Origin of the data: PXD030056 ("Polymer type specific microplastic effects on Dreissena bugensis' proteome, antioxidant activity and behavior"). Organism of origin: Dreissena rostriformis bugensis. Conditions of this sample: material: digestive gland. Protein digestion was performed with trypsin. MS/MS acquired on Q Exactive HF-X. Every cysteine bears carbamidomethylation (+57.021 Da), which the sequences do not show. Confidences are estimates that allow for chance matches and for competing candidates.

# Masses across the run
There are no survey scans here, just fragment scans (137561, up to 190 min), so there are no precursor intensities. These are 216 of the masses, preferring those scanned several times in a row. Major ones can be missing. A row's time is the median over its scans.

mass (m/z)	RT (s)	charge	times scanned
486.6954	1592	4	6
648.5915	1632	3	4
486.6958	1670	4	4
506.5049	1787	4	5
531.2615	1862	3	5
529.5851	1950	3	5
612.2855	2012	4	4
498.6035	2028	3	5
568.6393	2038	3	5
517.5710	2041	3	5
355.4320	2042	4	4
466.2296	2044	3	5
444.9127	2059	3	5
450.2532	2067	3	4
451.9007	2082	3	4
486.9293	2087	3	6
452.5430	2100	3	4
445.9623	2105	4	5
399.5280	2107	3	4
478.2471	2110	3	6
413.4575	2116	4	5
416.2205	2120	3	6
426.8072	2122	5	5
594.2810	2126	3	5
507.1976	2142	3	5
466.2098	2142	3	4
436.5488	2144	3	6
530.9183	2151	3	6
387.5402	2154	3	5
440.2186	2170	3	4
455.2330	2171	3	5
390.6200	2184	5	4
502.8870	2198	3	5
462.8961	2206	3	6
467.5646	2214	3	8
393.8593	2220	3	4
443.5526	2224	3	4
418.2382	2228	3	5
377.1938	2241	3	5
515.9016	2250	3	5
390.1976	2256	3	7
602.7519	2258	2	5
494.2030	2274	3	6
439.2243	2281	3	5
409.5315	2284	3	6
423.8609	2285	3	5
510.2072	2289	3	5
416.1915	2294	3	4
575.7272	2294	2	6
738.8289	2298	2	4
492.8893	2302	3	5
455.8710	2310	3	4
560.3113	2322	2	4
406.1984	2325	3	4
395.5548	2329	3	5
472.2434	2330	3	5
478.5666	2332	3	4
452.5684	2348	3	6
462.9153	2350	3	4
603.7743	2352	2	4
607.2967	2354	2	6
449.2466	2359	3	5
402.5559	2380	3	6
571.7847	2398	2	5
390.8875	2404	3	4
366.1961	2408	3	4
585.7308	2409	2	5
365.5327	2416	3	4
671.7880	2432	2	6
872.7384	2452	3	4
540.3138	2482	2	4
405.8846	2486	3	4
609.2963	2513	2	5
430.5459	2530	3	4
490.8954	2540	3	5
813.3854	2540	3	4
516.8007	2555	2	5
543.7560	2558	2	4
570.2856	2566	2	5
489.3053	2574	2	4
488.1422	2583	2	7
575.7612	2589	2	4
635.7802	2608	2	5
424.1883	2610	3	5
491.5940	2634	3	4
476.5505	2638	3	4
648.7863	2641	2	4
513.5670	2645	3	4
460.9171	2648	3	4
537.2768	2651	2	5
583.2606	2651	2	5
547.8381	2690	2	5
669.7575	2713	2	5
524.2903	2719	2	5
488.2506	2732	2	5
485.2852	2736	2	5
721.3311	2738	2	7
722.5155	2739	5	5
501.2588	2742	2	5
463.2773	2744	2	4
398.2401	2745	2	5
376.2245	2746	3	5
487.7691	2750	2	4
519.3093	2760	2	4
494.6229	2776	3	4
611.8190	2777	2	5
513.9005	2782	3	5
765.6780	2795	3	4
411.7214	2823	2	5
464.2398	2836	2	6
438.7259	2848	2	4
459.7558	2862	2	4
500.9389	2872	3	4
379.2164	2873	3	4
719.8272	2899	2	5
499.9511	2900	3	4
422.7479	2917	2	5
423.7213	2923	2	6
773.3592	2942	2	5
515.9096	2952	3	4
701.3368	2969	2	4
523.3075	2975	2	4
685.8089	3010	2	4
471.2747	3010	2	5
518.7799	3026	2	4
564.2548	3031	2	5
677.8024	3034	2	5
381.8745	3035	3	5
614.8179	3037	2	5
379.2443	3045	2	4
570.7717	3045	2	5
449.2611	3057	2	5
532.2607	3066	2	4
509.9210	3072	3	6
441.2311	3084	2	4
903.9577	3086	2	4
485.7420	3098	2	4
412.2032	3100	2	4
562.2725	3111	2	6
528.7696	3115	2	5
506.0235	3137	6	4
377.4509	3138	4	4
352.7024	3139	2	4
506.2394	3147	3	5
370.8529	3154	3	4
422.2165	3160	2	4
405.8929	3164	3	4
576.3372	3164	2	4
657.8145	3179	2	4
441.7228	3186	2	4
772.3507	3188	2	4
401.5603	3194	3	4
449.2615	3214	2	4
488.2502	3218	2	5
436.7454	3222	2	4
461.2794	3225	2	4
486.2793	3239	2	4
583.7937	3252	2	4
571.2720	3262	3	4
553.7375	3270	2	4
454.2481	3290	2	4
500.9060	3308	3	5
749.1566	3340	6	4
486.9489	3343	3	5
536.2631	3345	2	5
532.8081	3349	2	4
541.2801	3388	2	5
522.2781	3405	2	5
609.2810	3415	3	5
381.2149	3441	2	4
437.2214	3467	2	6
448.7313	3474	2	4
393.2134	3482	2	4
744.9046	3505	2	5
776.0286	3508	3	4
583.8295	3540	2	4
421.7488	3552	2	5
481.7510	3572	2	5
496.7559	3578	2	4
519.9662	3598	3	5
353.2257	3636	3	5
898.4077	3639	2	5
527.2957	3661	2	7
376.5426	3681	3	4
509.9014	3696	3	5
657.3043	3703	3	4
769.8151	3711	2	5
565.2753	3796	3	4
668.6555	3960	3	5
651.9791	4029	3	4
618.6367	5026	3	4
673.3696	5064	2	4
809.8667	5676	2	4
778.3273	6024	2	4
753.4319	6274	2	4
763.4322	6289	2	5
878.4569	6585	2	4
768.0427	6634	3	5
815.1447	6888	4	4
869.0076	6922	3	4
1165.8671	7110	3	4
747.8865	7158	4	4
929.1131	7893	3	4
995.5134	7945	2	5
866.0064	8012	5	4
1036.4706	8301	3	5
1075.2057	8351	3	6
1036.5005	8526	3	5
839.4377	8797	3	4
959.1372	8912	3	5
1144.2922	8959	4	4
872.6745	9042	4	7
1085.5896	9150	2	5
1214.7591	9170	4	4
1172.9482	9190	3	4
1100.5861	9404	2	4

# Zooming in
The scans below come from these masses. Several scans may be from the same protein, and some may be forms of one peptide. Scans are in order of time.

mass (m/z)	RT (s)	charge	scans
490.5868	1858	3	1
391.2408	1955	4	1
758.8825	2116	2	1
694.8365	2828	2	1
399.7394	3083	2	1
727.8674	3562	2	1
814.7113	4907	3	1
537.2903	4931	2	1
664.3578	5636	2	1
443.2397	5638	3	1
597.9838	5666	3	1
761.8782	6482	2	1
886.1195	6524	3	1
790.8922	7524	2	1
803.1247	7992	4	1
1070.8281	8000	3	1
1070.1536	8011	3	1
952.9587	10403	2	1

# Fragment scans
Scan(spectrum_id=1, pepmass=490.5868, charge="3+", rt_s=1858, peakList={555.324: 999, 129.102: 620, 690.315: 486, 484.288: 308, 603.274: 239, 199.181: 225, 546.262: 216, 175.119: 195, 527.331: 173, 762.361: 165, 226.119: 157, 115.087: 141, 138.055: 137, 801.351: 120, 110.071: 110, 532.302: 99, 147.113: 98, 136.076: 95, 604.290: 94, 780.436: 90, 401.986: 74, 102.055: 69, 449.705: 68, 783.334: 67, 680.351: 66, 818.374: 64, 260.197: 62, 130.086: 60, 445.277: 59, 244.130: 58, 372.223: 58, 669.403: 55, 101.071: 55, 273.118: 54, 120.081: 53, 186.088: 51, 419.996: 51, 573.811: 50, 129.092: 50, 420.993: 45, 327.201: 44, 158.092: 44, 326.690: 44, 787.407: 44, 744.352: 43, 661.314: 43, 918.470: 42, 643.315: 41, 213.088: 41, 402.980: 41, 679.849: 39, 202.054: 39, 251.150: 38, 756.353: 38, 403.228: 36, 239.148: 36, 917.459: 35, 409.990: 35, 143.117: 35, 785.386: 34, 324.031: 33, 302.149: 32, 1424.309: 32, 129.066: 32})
Call: VRVEAPQSGGGQER - very strong
Protein: cysteine desulfurase (DPMN_070462, A0A9D3Z366, Dreissena polymorpha)
Interpreted peaks: 555.324 -> b5+, 690.315 -> y7+, 484.288 -> b4+, 546.262 -> y5+, 175.119 -> y1+, 527.331 -> a5+, 226.119 -> int. PQ, 801.351 -> y8-NH3+, 780.436 -> b7+, 102.055 -> immonium E, 449.705 -> y9-NH3++, 818.374 -> y8+, 101.071 -> immonium Q, 273.118 -> int. QSG, 120.081 -> b2-NH3++, 186.088 -> int. GQ, 158.092 -> y1-NH3+, 326.690 -> b6++, 239.148 -> b2-NH3+, 302.149 -> y6++

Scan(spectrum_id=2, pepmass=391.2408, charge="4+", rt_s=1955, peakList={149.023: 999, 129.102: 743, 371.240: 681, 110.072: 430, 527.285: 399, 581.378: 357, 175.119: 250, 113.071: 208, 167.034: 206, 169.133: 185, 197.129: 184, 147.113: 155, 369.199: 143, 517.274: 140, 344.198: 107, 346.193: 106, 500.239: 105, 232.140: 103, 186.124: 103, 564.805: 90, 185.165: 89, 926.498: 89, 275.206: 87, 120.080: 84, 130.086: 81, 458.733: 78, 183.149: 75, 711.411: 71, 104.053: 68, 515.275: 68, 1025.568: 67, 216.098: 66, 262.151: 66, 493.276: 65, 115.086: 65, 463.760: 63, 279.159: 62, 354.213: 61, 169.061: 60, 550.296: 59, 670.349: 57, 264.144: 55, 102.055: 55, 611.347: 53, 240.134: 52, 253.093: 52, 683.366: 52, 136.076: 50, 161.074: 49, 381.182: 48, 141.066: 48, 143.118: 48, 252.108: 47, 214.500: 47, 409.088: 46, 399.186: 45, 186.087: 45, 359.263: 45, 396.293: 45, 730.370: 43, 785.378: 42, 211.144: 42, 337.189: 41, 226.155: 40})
Call: IVKPVVSQAIHDKK - very strong
Protein: RHD domain-containing protein (DPMN_096311, A0A9D4L9H9, Dreissena polymorpha)
Interpreted peaks: 129.102 -> y1-H2O+, 110.072 -> immonium H, 527.285 -> y4+, 147.113 -> y1+, 185.165 -> a2+, 926.498 -> y8+, 275.206 -> y2+, 130.086 -> y1-NH3+, 711.411 -> y6+, 1025.568 -> y9+, 463.760 -> y8++, 611.347 -> y11++, 211.144 -> b4-NH3++

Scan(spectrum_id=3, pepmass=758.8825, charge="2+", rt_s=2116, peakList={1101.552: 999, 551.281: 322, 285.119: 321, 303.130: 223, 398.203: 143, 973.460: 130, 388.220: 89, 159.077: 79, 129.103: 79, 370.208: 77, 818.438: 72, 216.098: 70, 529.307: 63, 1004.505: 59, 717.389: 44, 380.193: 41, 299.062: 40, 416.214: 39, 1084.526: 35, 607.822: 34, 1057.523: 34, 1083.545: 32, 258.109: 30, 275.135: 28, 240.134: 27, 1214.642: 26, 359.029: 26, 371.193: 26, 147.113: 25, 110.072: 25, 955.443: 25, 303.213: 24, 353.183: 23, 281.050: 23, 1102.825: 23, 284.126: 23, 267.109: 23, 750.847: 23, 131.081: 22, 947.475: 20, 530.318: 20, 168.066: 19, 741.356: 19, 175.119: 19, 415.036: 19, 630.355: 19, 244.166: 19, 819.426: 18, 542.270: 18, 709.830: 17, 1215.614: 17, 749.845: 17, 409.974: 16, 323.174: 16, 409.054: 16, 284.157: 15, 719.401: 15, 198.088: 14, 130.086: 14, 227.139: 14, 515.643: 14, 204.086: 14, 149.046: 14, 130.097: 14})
Call: SAGSIPGE[Methyl]SSTPERK - very weak
Protein: RHD domain-containing protein (DPMN_096311, A0A9D4L9H9, Dreissena polymorpha), if the peptide is right
Interpreted peaks: 1101.552 -> y10+, 551.281 -> y10++, 285.119 -> b4-H2O+, 303.130 -> b4+, 398.203 -> b5-H2O+, 388.220 -> a5+, 159.077 -> b2+, 129.103 -> y1-H2O+, 216.098 -> b3+, 529.307 -> y4+, 1004.505 -> y9+, 717.389 -> y6+, 416.214 -> b5+, 1084.526 -> y10-NH3+, 607.822 -> y11++, 1083.545 -> y10-H2O+, 275.135 -> a4+, 1214.642 -> y11+, 147.113 -> y1+, 303.213 -> y2+, 131.081 -> a2+, 947.475 -> y8+, 630.355 -> y5+, 542.270 -> y10-H2O++, 198.088 -> b3-H2O+, 130.086 -> y1-NH3+

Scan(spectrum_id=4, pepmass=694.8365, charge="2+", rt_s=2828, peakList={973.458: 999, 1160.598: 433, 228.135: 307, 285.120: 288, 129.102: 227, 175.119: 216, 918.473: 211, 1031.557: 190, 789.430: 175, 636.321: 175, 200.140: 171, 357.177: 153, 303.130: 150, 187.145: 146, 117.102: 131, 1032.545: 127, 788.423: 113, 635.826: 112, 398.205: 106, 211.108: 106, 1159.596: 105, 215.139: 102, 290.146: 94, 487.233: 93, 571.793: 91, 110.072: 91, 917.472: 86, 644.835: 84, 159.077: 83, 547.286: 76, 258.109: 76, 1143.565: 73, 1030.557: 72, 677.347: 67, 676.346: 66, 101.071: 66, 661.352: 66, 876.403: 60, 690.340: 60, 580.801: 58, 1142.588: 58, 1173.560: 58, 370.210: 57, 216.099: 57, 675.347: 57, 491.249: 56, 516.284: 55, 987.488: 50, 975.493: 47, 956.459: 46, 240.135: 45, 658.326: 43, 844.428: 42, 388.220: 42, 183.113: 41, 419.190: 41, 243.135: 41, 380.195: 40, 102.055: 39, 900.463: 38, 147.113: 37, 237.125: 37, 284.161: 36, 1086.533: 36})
Call: SAGSIPGESSTPE[Methyl]R - strong
Protein: RHD domain-containing protein (DPMN_096311, A0A9D4L9H9, Dreissena polymorpha)
Interpreted peaks: 973.458 -> y9+, 285.120 -> b4-H2O+, 175.119 -> y1+, 303.130 -> b4+, 398.205 -> b5-H2O+, 487.233 -> y9++, 159.077 -> b2+, 876.403 -> y8+, 690.340 -> y6+, 1173.560 -> y11+, 216.099 -> b3+, 516.284 -> y4+, 102.055 -> immonium E, 1086.533 -> y10+

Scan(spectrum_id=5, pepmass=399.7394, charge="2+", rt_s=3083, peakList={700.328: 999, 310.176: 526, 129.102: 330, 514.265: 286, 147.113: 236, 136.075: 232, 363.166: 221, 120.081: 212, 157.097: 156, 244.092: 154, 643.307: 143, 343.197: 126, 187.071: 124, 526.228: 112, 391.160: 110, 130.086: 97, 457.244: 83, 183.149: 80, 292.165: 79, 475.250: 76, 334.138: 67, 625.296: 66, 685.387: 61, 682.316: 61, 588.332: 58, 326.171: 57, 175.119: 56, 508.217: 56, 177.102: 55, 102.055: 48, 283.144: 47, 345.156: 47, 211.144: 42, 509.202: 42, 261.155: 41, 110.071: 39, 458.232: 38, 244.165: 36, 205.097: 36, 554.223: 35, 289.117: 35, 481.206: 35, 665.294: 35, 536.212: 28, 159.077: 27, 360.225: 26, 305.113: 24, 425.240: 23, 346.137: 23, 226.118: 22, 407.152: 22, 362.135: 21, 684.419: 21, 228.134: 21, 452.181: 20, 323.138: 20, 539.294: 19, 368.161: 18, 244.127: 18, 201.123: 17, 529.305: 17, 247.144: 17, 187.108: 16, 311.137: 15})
Call: IPIDVNK - very strong
Protein: cysteine desulfurase (DPMN_070462, A0A9D3Z366, Dreissena polymorpha)
Interpreted peaks: 129.102 -> y1-H2O+, 147.113 -> y1+, 343.197 -> y6++, 130.086 -> y1-NH3+, 457.244 -> y4-H2O+, 183.149 -> a2+, 475.250 -> y4+, 685.387 -> y6+, 588.332 -> y5+, 211.144 -> b2+, 261.155 -> y2+, 360.225 -> y3+, 244.127 -> y2-NH3+

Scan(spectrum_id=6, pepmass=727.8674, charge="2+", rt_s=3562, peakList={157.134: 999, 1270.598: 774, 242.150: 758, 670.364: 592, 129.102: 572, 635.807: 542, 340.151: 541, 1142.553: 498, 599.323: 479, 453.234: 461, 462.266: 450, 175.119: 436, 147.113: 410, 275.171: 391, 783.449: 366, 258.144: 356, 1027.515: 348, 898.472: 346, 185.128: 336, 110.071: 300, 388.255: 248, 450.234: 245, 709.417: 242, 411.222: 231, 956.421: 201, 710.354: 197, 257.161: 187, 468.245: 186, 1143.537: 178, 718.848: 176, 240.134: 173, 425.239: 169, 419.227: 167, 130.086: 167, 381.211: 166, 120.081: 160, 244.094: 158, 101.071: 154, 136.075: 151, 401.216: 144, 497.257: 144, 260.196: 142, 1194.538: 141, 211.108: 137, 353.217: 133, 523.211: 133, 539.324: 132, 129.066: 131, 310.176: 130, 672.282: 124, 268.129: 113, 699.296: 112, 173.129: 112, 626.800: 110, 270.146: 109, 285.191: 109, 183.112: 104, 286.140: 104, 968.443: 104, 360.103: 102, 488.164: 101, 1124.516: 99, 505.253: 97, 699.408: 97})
Call: AIGADEDLAHSSIR - very strong
Protein: cysteine desulfurase (DPMN_070462, A0A9D3Z366, Dreissena polymorpha)
Interpreted peaks: 157.134 -> a2+, 1270.598 -> y12+, 242.150 -> b3+, 670.364 -> y6+, 635.807 -> y12++, 1142.553 -> y10+, 599.323 -> y5+, 462.266 -> y4+, 175.119 -> y1+, 783.449 -> y7+, 1027.515 -> y9+, 898.472 -> y8+, 185.128 -> b2+, 110.071 -> immonium H, 244.094 -> int. GAD, 101.071 -> int. GA-CO, 129.066 -> int. GA, 672.282 -> b7+, 626.800 -> y12-H2O++, 360.103 -> int. DED, 505.253 -> y9-H2O++

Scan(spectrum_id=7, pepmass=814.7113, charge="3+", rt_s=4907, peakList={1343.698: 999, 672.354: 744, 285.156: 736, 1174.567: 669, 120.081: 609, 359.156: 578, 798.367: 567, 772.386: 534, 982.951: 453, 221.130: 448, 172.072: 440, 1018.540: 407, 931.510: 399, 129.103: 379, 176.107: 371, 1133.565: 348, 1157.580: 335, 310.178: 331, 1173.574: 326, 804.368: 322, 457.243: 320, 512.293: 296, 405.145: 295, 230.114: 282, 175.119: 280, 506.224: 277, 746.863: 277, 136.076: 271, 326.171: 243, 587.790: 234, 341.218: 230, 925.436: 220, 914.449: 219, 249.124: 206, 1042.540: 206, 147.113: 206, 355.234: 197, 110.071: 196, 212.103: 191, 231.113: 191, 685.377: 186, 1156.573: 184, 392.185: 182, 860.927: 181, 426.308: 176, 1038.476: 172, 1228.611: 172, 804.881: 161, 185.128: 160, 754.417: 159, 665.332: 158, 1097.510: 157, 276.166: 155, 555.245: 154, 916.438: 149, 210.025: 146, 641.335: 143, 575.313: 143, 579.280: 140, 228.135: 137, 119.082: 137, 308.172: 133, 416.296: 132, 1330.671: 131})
Call: FTTQDEIDYTADKCIEHVTR - very strong
Protein: cysteine desulfurase (DPMN_070462, A0A9D3Z366, Dreissena polymorpha)
Interpreted peaks: 120.081 -> immonium F, 982.951 -> y16++, 221.130 -> a2+, 1157.580 -> y9+, 804.368 -> y13++, 512.293 -> y4+, 175.119 -> y1+, 746.863 -> y12++, 136.076 -> immonium Y, 925.436 -> y15++, 914.449 -> y7+, 249.124 -> b2+, 1042.540 -> y8+, 110.071 -> immonium H, 231.113 -> b2-H2O+, 860.927 -> y14++, 1038.476 -> y17-NH3++, 1228.611 -> y10+, 754.417 -> y6+, 665.332 -> y11++, 1097.510 -> y18++, 276.166 -> y2+, 916.438 -> y15-H2O++, 641.335 -> y5+, 579.280 -> y9++

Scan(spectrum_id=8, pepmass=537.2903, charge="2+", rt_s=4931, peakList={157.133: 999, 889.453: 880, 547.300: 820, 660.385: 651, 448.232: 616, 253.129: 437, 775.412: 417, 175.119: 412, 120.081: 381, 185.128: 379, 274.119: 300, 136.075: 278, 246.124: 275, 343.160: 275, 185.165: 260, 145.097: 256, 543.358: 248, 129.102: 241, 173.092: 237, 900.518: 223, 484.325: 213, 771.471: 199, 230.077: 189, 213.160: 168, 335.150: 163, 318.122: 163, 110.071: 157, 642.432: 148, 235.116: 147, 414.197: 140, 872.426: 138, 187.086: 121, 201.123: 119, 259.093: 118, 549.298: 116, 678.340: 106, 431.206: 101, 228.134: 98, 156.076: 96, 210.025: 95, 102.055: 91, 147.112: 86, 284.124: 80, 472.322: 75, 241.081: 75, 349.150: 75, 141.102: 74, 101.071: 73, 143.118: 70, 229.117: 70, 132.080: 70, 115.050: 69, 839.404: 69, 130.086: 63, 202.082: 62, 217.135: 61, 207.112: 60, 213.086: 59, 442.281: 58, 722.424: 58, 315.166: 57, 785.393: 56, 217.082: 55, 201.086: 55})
Call: ALNDLVICR - very strong
Protein: RHD domain-containing protein (DPMN_096311, A0A9D4L9H9, Dreissena polymorpha)
Interpreted peaks: 157.133 -> a2+, 889.453 -> y7+, 547.300 -> y4+, 660.385 -> y5+, 448.232 -> y3+, 775.412 -> y6+, 175.119 -> y1+, 185.128 -> b2+, 274.119 -> int. IC, 343.160 -> int. LND, 185.165 -> int. LV-CO, 230.077 -> int. ND, 213.160 -> int. LV, 335.150 -> y2+, 318.122 -> y2-NH3+, 414.197 -> b4+, 872.426 -> y7-NH3+, 201.123 -> int. DL-CO, 431.206 -> y3-NH3+, 228.134 -> int. LN, 229.117 -> int. DL, 202.082 -> int. ND-CO

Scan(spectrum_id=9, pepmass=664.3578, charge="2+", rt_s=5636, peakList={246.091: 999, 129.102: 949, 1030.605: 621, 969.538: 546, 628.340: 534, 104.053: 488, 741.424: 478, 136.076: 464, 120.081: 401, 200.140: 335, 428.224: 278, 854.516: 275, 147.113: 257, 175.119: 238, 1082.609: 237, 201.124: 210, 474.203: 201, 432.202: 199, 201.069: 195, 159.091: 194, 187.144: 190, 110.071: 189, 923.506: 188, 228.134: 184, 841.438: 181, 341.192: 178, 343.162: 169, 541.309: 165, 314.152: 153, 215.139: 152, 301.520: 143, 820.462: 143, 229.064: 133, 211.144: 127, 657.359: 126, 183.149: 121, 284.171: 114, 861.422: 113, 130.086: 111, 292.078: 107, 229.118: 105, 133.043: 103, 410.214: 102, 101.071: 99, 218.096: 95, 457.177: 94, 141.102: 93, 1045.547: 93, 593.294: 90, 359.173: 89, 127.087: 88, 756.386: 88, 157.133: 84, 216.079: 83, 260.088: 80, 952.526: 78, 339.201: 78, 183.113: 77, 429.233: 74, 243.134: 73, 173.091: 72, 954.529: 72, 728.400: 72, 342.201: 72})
Call: MNIDLLSISGHK - very strong
Protein: cysteine desulfurase (DPMN_070462, A0A9D3Z366, Dreissena polymorpha)
Interpreted peaks: 246.091 -> b2+, 129.102 -> y1-H2O+, 969.538 -> y9+, 628.340 -> y6+, 104.053 -> immonium M, 741.424 -> y7+, 200.140 -> int. NI-CO, 428.224 -> y4+, 854.516 -> y8+, 147.113 -> y1+, 1082.609 -> y10+, 201.124 -> int. LS, 474.203 -> b4+, 110.071 -> immonium H, 228.134 -> int. NI, 341.192 -> y3+, 343.162 -> int. NID, 541.309 -> y5+, 229.064 -> b2-NH3+, 284.171 -> y2+, 130.086 -> y1-NH3+, 229.118 -> int. ID, 410.214 -> y4-H2O+, 218.096 -> a2+, 457.177 -> b4-NH3+, 359.173 -> b3+, 183.113 -> int. LS-H2O, 429.233 -> int. DLLS, 342.201 -> int. IDL

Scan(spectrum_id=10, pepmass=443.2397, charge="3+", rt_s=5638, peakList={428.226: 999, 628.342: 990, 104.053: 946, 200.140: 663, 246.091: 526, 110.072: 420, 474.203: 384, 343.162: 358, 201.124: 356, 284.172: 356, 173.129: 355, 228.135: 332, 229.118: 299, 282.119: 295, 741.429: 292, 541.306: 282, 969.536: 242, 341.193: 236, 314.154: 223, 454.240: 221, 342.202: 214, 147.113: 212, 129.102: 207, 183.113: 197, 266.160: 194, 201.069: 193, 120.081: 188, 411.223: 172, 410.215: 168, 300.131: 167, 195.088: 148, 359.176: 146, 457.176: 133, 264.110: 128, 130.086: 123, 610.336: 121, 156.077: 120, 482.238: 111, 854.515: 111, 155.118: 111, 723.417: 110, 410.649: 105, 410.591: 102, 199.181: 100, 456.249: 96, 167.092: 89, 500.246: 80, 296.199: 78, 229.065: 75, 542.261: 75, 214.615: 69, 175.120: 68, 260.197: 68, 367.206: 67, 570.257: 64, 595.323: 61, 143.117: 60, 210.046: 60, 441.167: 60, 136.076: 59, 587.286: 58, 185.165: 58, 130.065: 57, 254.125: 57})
Same neutral mass as scan 9, at another charge and at about the same time. Recurring here: that scan's y2+, y3+, y4+, y5+, y6+, y7+, y8+ and y9+.
Call: MNIDLLSISGHK - very strong
Protein: cysteine desulfurase (DPMN_070462, A0A9D3Z366, Dreissena polymorpha)
Interpreted peaks: 428.226 -> y4+, 628.342 -> y6+, 104.053 -> immonium M, 200.140 -> int. NI-CO, 246.091 -> b2+, 110.072 -> immonium H, 474.203 -> b4+, 343.162 -> int. NID, 201.124 -> int. LS, 284.172 -> y2+, 173.129 -> int. LS-CO, 228.135 -> int. NI, 229.118 -> int. ID, 282.119 -> int. SGH, 741.429 -> y7+, 541.306 -> y5+, 969.536 -> y9+, 341.193 -> y3+, 342.202 -> int. IDL, 147.113 -> y1+, 129.102 -> y1-H2O+, 183.113 -> int. LS-H2O, 266.160 -> y2-H2O+, 410.215 -> y4-H2O+, 195.088 -> int. GH, 359.176 -> b3+, 457.176 -> b4-NH3+, 264.110 -> int. SGH-H2O, 130.086 -> y1-NH3+, 610.336 -> y6-H2O+, 854.515 -> y8+, 723.417 -> y7-H2O+, 456.249 -> int. NIDL, 167.092 -> int. GH-CO, 229.065 -> b2-NH3+, 214.615 -> y4++, 570.257 -> b5-NH3+, 587.286 -> b5+

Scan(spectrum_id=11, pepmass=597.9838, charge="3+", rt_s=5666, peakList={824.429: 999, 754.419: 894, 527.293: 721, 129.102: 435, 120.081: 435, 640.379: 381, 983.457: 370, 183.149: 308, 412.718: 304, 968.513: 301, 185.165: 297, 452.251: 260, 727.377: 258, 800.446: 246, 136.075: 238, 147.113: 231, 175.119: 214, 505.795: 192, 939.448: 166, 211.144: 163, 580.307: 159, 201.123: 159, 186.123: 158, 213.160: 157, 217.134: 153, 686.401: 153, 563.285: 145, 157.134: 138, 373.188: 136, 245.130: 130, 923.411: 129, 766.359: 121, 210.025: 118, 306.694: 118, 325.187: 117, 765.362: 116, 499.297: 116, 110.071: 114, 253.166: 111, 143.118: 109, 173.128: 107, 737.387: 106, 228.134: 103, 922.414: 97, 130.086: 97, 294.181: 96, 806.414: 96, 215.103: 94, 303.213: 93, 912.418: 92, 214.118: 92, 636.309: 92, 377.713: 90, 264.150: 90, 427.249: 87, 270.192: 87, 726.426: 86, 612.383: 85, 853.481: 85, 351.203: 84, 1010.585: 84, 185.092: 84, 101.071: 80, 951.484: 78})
Call: LRQEINVDPFQTGFK - very strong
Protein: RHD domain-containing protein (DPMN_096311, A0A9D4L9H9, Dreissena polymorpha)
Interpreted peaks: 824.429 -> y7+, 754.419 -> b6+, 527.293 -> b4+, 129.102 -> y1-H2O+, 120.081 -> immonium F, 640.379 -> b5+, 412.718 -> y7++, 968.513 -> b8+, 452.251 -> y4+, 727.377 -> y6+, 147.113 -> y1+, 939.448 -> y8+, 580.307 -> y5+, 186.123 -> int. NV-CO, 217.134 -> int. PF-CO, 563.285 -> y5-NH3+, 373.188 -> int. PFQ, 245.130 -> int. PF, 499.297 -> a4+, 253.166 -> b2-NH3+, 737.387 -> b6-NH3+, 228.134 -> int. IN, 130.086 -> y1-NH3+, 294.181 -> y2+, 806.414 -> y7-H2O+, 215.103 -> int. VD, 214.118 -> int. NV, 377.713 -> b6++, 264.150 -> b4++, 427.249 -> b7++, 270.192 -> b2+, 726.426 -> a6+, 612.383 -> a5+, 853.481 -> b7+, 351.203 -> y3+, 101.071 -> immonium Q, 951.484 -> b8-NH3+

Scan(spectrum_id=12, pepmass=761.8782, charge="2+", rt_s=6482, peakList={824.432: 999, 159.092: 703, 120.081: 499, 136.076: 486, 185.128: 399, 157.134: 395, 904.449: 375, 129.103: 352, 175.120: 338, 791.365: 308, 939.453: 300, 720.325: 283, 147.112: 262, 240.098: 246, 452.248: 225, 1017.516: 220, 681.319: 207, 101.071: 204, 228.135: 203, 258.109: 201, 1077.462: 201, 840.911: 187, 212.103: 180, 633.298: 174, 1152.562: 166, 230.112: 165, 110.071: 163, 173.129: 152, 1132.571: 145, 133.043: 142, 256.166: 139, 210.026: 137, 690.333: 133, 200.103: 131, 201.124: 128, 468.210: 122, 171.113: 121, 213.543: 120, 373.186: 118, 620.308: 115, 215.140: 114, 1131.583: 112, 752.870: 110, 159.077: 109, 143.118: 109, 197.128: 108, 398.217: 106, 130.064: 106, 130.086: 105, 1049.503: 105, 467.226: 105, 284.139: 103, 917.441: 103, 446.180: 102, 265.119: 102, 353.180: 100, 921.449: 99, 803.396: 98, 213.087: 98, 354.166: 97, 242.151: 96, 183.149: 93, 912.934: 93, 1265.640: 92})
Compared with scan 11, the neutral mass is about 269.19 Da lighter. Shared peaks include scan 11's y1+, y4+, y7+ and y8+. Shifted by that mass: that scan's b4+ to 258.109 (b2+ here).
Call: QEINVDPFQTGFK - strong
Protein: RHD domain-containing protein (DPMN_096311, A0A9D4L9H9, Dreissena polymorpha)
Interpreted peaks: 824.432 -> y7+, 120.081 -> immonium F, 129.103 -> y1-H2O+, 939.453 -> y8+, 147.112 -> y1+, 240.098 -> b2-H2O+, 452.248 -> y4+, 681.319 -> b6-H2O+, 101.071 -> a1+, 258.109 -> b2+, 1152.562 -> y10+, 230.112 -> a2+, 468.210 -> b4-NH3+, 373.186 -> int. PFQ, 752.870 -> parent-H2O++, 130.086 -> y1-NH3+, 467.226 -> b4-H2O+, 353.180 -> b3-H2O+, 921.449 -> y8-H2O+, 354.166 -> b3-NH3+, 1265.640 -> y11+

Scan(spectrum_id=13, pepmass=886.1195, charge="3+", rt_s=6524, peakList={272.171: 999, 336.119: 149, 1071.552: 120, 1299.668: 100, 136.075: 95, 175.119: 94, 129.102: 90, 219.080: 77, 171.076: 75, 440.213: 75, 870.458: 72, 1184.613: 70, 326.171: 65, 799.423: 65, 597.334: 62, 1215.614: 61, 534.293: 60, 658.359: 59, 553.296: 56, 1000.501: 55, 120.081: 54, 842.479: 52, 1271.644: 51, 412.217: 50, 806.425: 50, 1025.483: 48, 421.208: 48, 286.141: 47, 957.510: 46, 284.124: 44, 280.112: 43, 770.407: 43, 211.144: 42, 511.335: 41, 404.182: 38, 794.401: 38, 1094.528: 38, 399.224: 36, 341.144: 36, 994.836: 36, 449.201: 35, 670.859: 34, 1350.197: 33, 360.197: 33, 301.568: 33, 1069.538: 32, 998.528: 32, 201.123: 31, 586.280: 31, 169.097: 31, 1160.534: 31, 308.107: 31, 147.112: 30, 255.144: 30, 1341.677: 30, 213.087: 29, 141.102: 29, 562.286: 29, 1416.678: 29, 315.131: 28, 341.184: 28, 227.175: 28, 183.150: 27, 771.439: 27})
Call: DMPDKELRPLYLDAQATTPLDPR picked at isotope +1 - strong
Protein: cysteine desulfurase (DPMN_070462, A0A9D3Z366, Dreissena polymorpha)
Interpreted peaks: 272.171 -> y2+, 136.075 -> immonium Y, 175.119 -> y1+, 219.080 -> a2+, 870.458 -> y8+, 1184.613 -> y11+, 326.171 -> int. PLD, 799.423 -> y7+, 597.334 -> y5+, 211.144 -> int. PL, 1069.538 -> b19-H2O++, 998.528 -> y9+, 255.144 -> y2-NH3+, 213.087 -> int. PD, 315.131 -> int. DAQ, 341.184 -> y6-NH3++, 183.150 -> int. PL-CO

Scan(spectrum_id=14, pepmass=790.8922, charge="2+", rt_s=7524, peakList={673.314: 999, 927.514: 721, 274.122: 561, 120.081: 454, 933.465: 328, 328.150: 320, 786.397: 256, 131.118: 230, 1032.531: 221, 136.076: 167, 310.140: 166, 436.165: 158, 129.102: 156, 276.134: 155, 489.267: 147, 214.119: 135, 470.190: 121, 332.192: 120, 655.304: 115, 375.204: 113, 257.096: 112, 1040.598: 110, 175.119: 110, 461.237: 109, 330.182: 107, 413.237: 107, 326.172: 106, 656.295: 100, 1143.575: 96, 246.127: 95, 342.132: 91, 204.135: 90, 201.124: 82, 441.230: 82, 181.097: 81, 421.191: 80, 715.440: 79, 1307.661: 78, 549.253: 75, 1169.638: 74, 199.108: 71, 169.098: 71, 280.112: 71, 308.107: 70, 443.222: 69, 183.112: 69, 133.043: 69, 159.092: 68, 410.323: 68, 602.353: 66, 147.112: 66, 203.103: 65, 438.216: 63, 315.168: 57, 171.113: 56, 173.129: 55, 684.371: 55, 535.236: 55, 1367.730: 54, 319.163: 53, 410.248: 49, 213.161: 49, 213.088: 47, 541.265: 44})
Call: LCFQVFLPDEQGK - very strong
Protein: RHD domain-containing protein (DPMN_096311, A0A9D4L9H9, Dreissena polymorpha)
Interpreted peaks: 673.314 -> y6+, 274.122 -> b2+, 120.081 -> immonium F, 933.465 -> y8+, 786.397 -> y7+, 1032.531 -> y9+, 436.165 -> int. CFQ, 129.102 -> y1-H2O+, 276.134 -> int. FQ, 470.190 -> int. PDEQ, 332.192 -> y3+, 655.304 -> y6-H2O+, 375.204 -> int. FQV, 461.237 -> y4+, 326.172 -> int. LPD, 656.295 -> y6-NH3+, 1143.575 -> y10-NH3+, 246.127 -> a2+, 204.135 -> y2+, 421.191 -> b3+, 1307.661 -> y11+, 549.253 -> b4+, 280.112 -> int. CF-CO, 308.107 -> int. CF, 443.222 -> y4-H2O+, 133.043 -> immonium C(cam), 147.112 -> y1+, 315.168 -> y3-NH3+, 535.236 -> int. CFQV, 213.088 -> int. PD

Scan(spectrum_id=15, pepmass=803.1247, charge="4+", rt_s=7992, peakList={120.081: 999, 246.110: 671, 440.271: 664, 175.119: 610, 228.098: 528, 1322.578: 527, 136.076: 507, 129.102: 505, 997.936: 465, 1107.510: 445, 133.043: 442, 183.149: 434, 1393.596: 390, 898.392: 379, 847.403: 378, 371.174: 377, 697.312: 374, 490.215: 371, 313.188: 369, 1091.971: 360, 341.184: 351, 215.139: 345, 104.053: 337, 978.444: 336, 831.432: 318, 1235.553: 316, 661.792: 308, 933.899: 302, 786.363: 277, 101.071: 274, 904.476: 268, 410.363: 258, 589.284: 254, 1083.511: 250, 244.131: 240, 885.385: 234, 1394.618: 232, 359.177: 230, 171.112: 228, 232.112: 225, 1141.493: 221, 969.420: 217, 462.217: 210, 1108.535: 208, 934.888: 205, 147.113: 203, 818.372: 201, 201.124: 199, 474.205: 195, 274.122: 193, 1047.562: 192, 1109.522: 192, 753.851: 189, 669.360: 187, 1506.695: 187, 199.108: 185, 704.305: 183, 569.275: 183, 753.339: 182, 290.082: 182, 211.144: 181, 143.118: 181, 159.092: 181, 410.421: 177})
Call: SGTLPTPLCVGMGAACELASQEMEYDHKR picked at isotope +1 - strong
Protein: cysteine desulfurase (DPMN_070462, A0A9D3Z366, Dreissena polymorpha)
Interpreted peaks: 246.110 -> b3+, 440.271 -> y3+, 175.119 -> y1+, 228.098 -> b3-H2O+, 1322.578 -> y10+, 136.076 -> immonium Y, 997.936 -> y17++, 133.043 -> immonium C(cam), 183.149 -> int. LP-CO, 1393.596 -> y11+, 898.392 -> y14++, 847.403 -> y6+, 371.174 -> int. PLC, 697.312 -> y11++, 1091.971 -> y19++, 341.184 -> b4-H2O+, 215.139 -> int. TL, 104.053 -> immonium M, 978.444 -> y7+, 1235.553 -> y9+, 661.792 -> y10++, 933.899 -> y15++, 101.071 -> immonium Q, 171.112 -> int. PT-CO, 1141.493 -> y20++, 969.420 -> y16++, 818.372 -> y13++, 274.122 -> int. LC, 753.851 -> y12++, 1506.695 -> y12+, 199.108 -> int. PT, 569.275 -> int. PTPLC, 290.082 -> int. CE, 211.144 -> int. LP

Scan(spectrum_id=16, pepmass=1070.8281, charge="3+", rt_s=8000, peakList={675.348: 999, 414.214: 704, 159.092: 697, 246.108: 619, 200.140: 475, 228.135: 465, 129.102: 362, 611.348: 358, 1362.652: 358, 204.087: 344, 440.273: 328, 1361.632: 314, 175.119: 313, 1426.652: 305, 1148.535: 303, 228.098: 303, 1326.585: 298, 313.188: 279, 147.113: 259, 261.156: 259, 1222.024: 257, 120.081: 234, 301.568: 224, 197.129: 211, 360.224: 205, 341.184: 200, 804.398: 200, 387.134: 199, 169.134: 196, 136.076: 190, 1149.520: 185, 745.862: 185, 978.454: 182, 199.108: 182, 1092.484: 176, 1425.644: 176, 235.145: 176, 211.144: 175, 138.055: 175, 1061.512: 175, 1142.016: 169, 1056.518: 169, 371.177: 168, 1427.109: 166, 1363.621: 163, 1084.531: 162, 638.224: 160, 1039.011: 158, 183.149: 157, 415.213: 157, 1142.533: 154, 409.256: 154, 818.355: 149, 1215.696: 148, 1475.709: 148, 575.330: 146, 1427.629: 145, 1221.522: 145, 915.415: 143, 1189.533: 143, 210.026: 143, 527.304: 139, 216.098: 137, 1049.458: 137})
Call: SGTLPTPLCVGMGAACELASQEMEYDHKR picked at isotope +2 - strong
Protein: cysteine desulfurase (DPMN_070462, A0A9D3Z366, Dreissena polymorpha)
Interpreted peaks: 246.108 -> b3+, 440.273 -> y3+, 175.119 -> y1+, 228.098 -> b3-H2O+, 1326.585 -> y23++, 1222.024 -> y21++ 13C, 341.184 -> b4-H2O+, 136.076 -> immonium Y, 978.454 -> y7+, 1425.644 -> y25++, 1221.522 -> y21++

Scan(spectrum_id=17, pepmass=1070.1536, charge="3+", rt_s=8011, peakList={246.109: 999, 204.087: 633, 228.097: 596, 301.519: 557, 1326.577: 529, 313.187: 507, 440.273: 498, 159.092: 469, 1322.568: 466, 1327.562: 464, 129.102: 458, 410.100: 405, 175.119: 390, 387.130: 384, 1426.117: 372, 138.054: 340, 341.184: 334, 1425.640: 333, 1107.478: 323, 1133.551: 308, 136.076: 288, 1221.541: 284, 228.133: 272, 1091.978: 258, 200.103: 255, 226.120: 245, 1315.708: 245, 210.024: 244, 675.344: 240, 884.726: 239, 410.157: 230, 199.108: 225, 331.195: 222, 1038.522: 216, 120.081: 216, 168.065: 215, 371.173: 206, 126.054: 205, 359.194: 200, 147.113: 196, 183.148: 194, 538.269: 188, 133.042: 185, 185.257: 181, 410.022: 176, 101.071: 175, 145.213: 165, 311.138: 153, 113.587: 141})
Call: SGTLPTPLCVGMGAACELASQEMEYDHKR - strong
Protein: cysteine desulfurase (DPMN_070462, A0A9D3Z366, Dreissena polymorpha)
Interpreted peaks: 246.109 -> b3+, 228.097 -> b3-H2O+, 1326.577 -> y23++, 440.273 -> y3+, 1322.568 -> y10+, 175.119 -> y1+, 341.184 -> b4-H2O+, 1425.640 -> y25++, 1107.478 -> y8+, 136.076 -> immonium Y, 1221.541 -> y21++, 1091.978 -> y19++, 200.103 -> int. GAA, 331.195 -> a4+, 371.173 -> int. PLC, 359.194 -> b4+, 538.269 -> y4-NH3+, 133.042 -> immonium C(cam), 101.071 -> immonium Q

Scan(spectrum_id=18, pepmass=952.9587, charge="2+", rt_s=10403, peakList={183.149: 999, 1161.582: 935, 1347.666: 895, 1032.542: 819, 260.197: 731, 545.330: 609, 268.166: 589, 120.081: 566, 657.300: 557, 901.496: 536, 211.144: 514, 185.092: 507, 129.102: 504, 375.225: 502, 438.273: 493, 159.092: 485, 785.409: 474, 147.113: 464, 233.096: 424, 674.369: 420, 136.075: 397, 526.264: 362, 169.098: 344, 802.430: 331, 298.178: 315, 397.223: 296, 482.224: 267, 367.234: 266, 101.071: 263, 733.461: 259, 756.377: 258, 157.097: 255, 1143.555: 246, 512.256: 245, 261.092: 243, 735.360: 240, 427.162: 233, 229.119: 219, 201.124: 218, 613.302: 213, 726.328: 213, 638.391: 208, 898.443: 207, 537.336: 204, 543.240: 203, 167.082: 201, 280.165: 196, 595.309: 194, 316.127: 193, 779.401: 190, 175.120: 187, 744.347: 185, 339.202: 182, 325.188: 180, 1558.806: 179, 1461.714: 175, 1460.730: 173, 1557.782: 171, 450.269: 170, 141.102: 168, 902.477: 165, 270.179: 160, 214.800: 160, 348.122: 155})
Call: EMSPLWEMVQEGIDLK - very strong
Protein: cysteine desulfurase (DPMN_070462, A0A9D3Z366, Dreissena polymorpha)
Interpreted peaks: 183.149 -> int. PL-CO, 1161.582 -> y10+, 1347.666 -> y11+, 1032.542 -> y9+, 260.197 -> y2+, 545.330 -> y5+, 901.496 -> y8+, 211.144 -> int. PL, 185.092 -> int. SP, 129.102 -> y1-H2O+, 375.225 -> y3+, 159.092 -> immonium W, 785.409 -> y7-NH3+, 147.113 -> y1+, 233.096 -> a2+, 674.369 -> y6+, 526.264 -> int. PLWE, 802.430 -> y7+, 298.178 -> int. SPL, 397.223 -> int. PLW, 101.071 -> immonium Q, 756.377 -> int. PLWEMV, 157.097 -> int. SP-CO, 1143.555 -> y10-H2O+, 261.092 -> b2+, 427.162 -> b4-H2O+, 229.119 -> int. ID, 201.124 -> int. ID-CO, 726.328 -> b6-H2O+, 167.082 -> int. SP-H2O, 280.165 -> int. SPL-H2O, 316.127 -> int. WE, 779.401 -> y13++, 744.347 -> b6+, 1460.730 -> y12+, 1557.782 -> y13+, 348.122 -> b3+

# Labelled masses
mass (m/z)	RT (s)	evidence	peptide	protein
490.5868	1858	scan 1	VRVEAPQSGGGQER	cysteine desulfurase (A0A9D3Z366)
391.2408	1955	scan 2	IVKPVVSQAIHDKK	RHD domain-containing protein (A0A9D4L9H9)
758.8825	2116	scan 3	SAGSIPGE[Methyl]SSTPERK (only a guess)	RHD domain-containing protein (A0A9D4L9H9), if the peptide is right
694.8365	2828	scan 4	SAGSIPGESSTPE[Methyl]R	RHD domain-containing protein (A0A9D4L9H9)
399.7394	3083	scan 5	IPIDVNK	cysteine desulfurase (A0A9D3Z366)
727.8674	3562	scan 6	AIGADEDLAHSSIR	cysteine desulfurase (A0A9D3Z366)
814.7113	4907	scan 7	FTTQDEIDYTADKCIEHVTR	cysteine desulfurase (A0A9D3Z366)
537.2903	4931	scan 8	ALNDLVICR	RHD domain-containing protein (A0A9D4L9H9)
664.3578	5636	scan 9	MNIDLLSISGHK	cysteine desulfurase (A0A9D3Z366)
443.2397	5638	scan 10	MNIDLLSISGHK	cysteine desulfurase (A0A9D3Z366)
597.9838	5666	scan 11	LRQEINVDPFQTGFK	RHD domain-containing protein (A0A9D4L9H9)
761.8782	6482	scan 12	QEINVDPFQTGFK	RHD domain-containing protein (A0A9D4L9H9)
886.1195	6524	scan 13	DMPDKELRPLYLDAQATTPLDPR picked at isotope +1	cysteine desulfurase (A0A9D3Z366)
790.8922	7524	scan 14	LCFQVFLPDEQGK	RHD domain-containing protein (A0A9D4L9H9)
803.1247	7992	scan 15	SGTLPTPLCVGMGAACELASQEMEYDHKR picked at isotope +1	cysteine desulfurase (A0A9D3Z366)
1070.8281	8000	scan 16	SGTLPTPLCVGMGAACELASQEMEYDHKR picked at isotope +2	cysteine desulfurase (A0A9D3Z366)
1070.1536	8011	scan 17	SGTLPTPLCVGMGAACELASQEMEYDHKR	cysteine desulfurase (A0A9D3Z366)
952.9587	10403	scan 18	EMSPLWEMVQEGIDLK	cysteine desulfurase (A0A9D3Z366)

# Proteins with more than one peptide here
- Scans 1, 5, 6, 7, 9, 10, 13, 15, 16, 17 and 18: 8 peptides of cysteine desulfurase (DPMN_070462, A0A9D3Z366, Dreissena polymorpha). These scans cover residues 24-46, 214-232, 250-263, 267-295, 368-381, 387-406 and 409-424 of its 431 residues.
- Scans 2, 4, 8, 11, 12 and 14: 6 peptides of RHD domain-containing protein (DPMN_096311, A0A9D4L9H9, Dreissena polymorpha). These scans cover residues 95-108, 184-198, 211-223 and 227-249 of its 643 residues. Scan 3 may belong here too.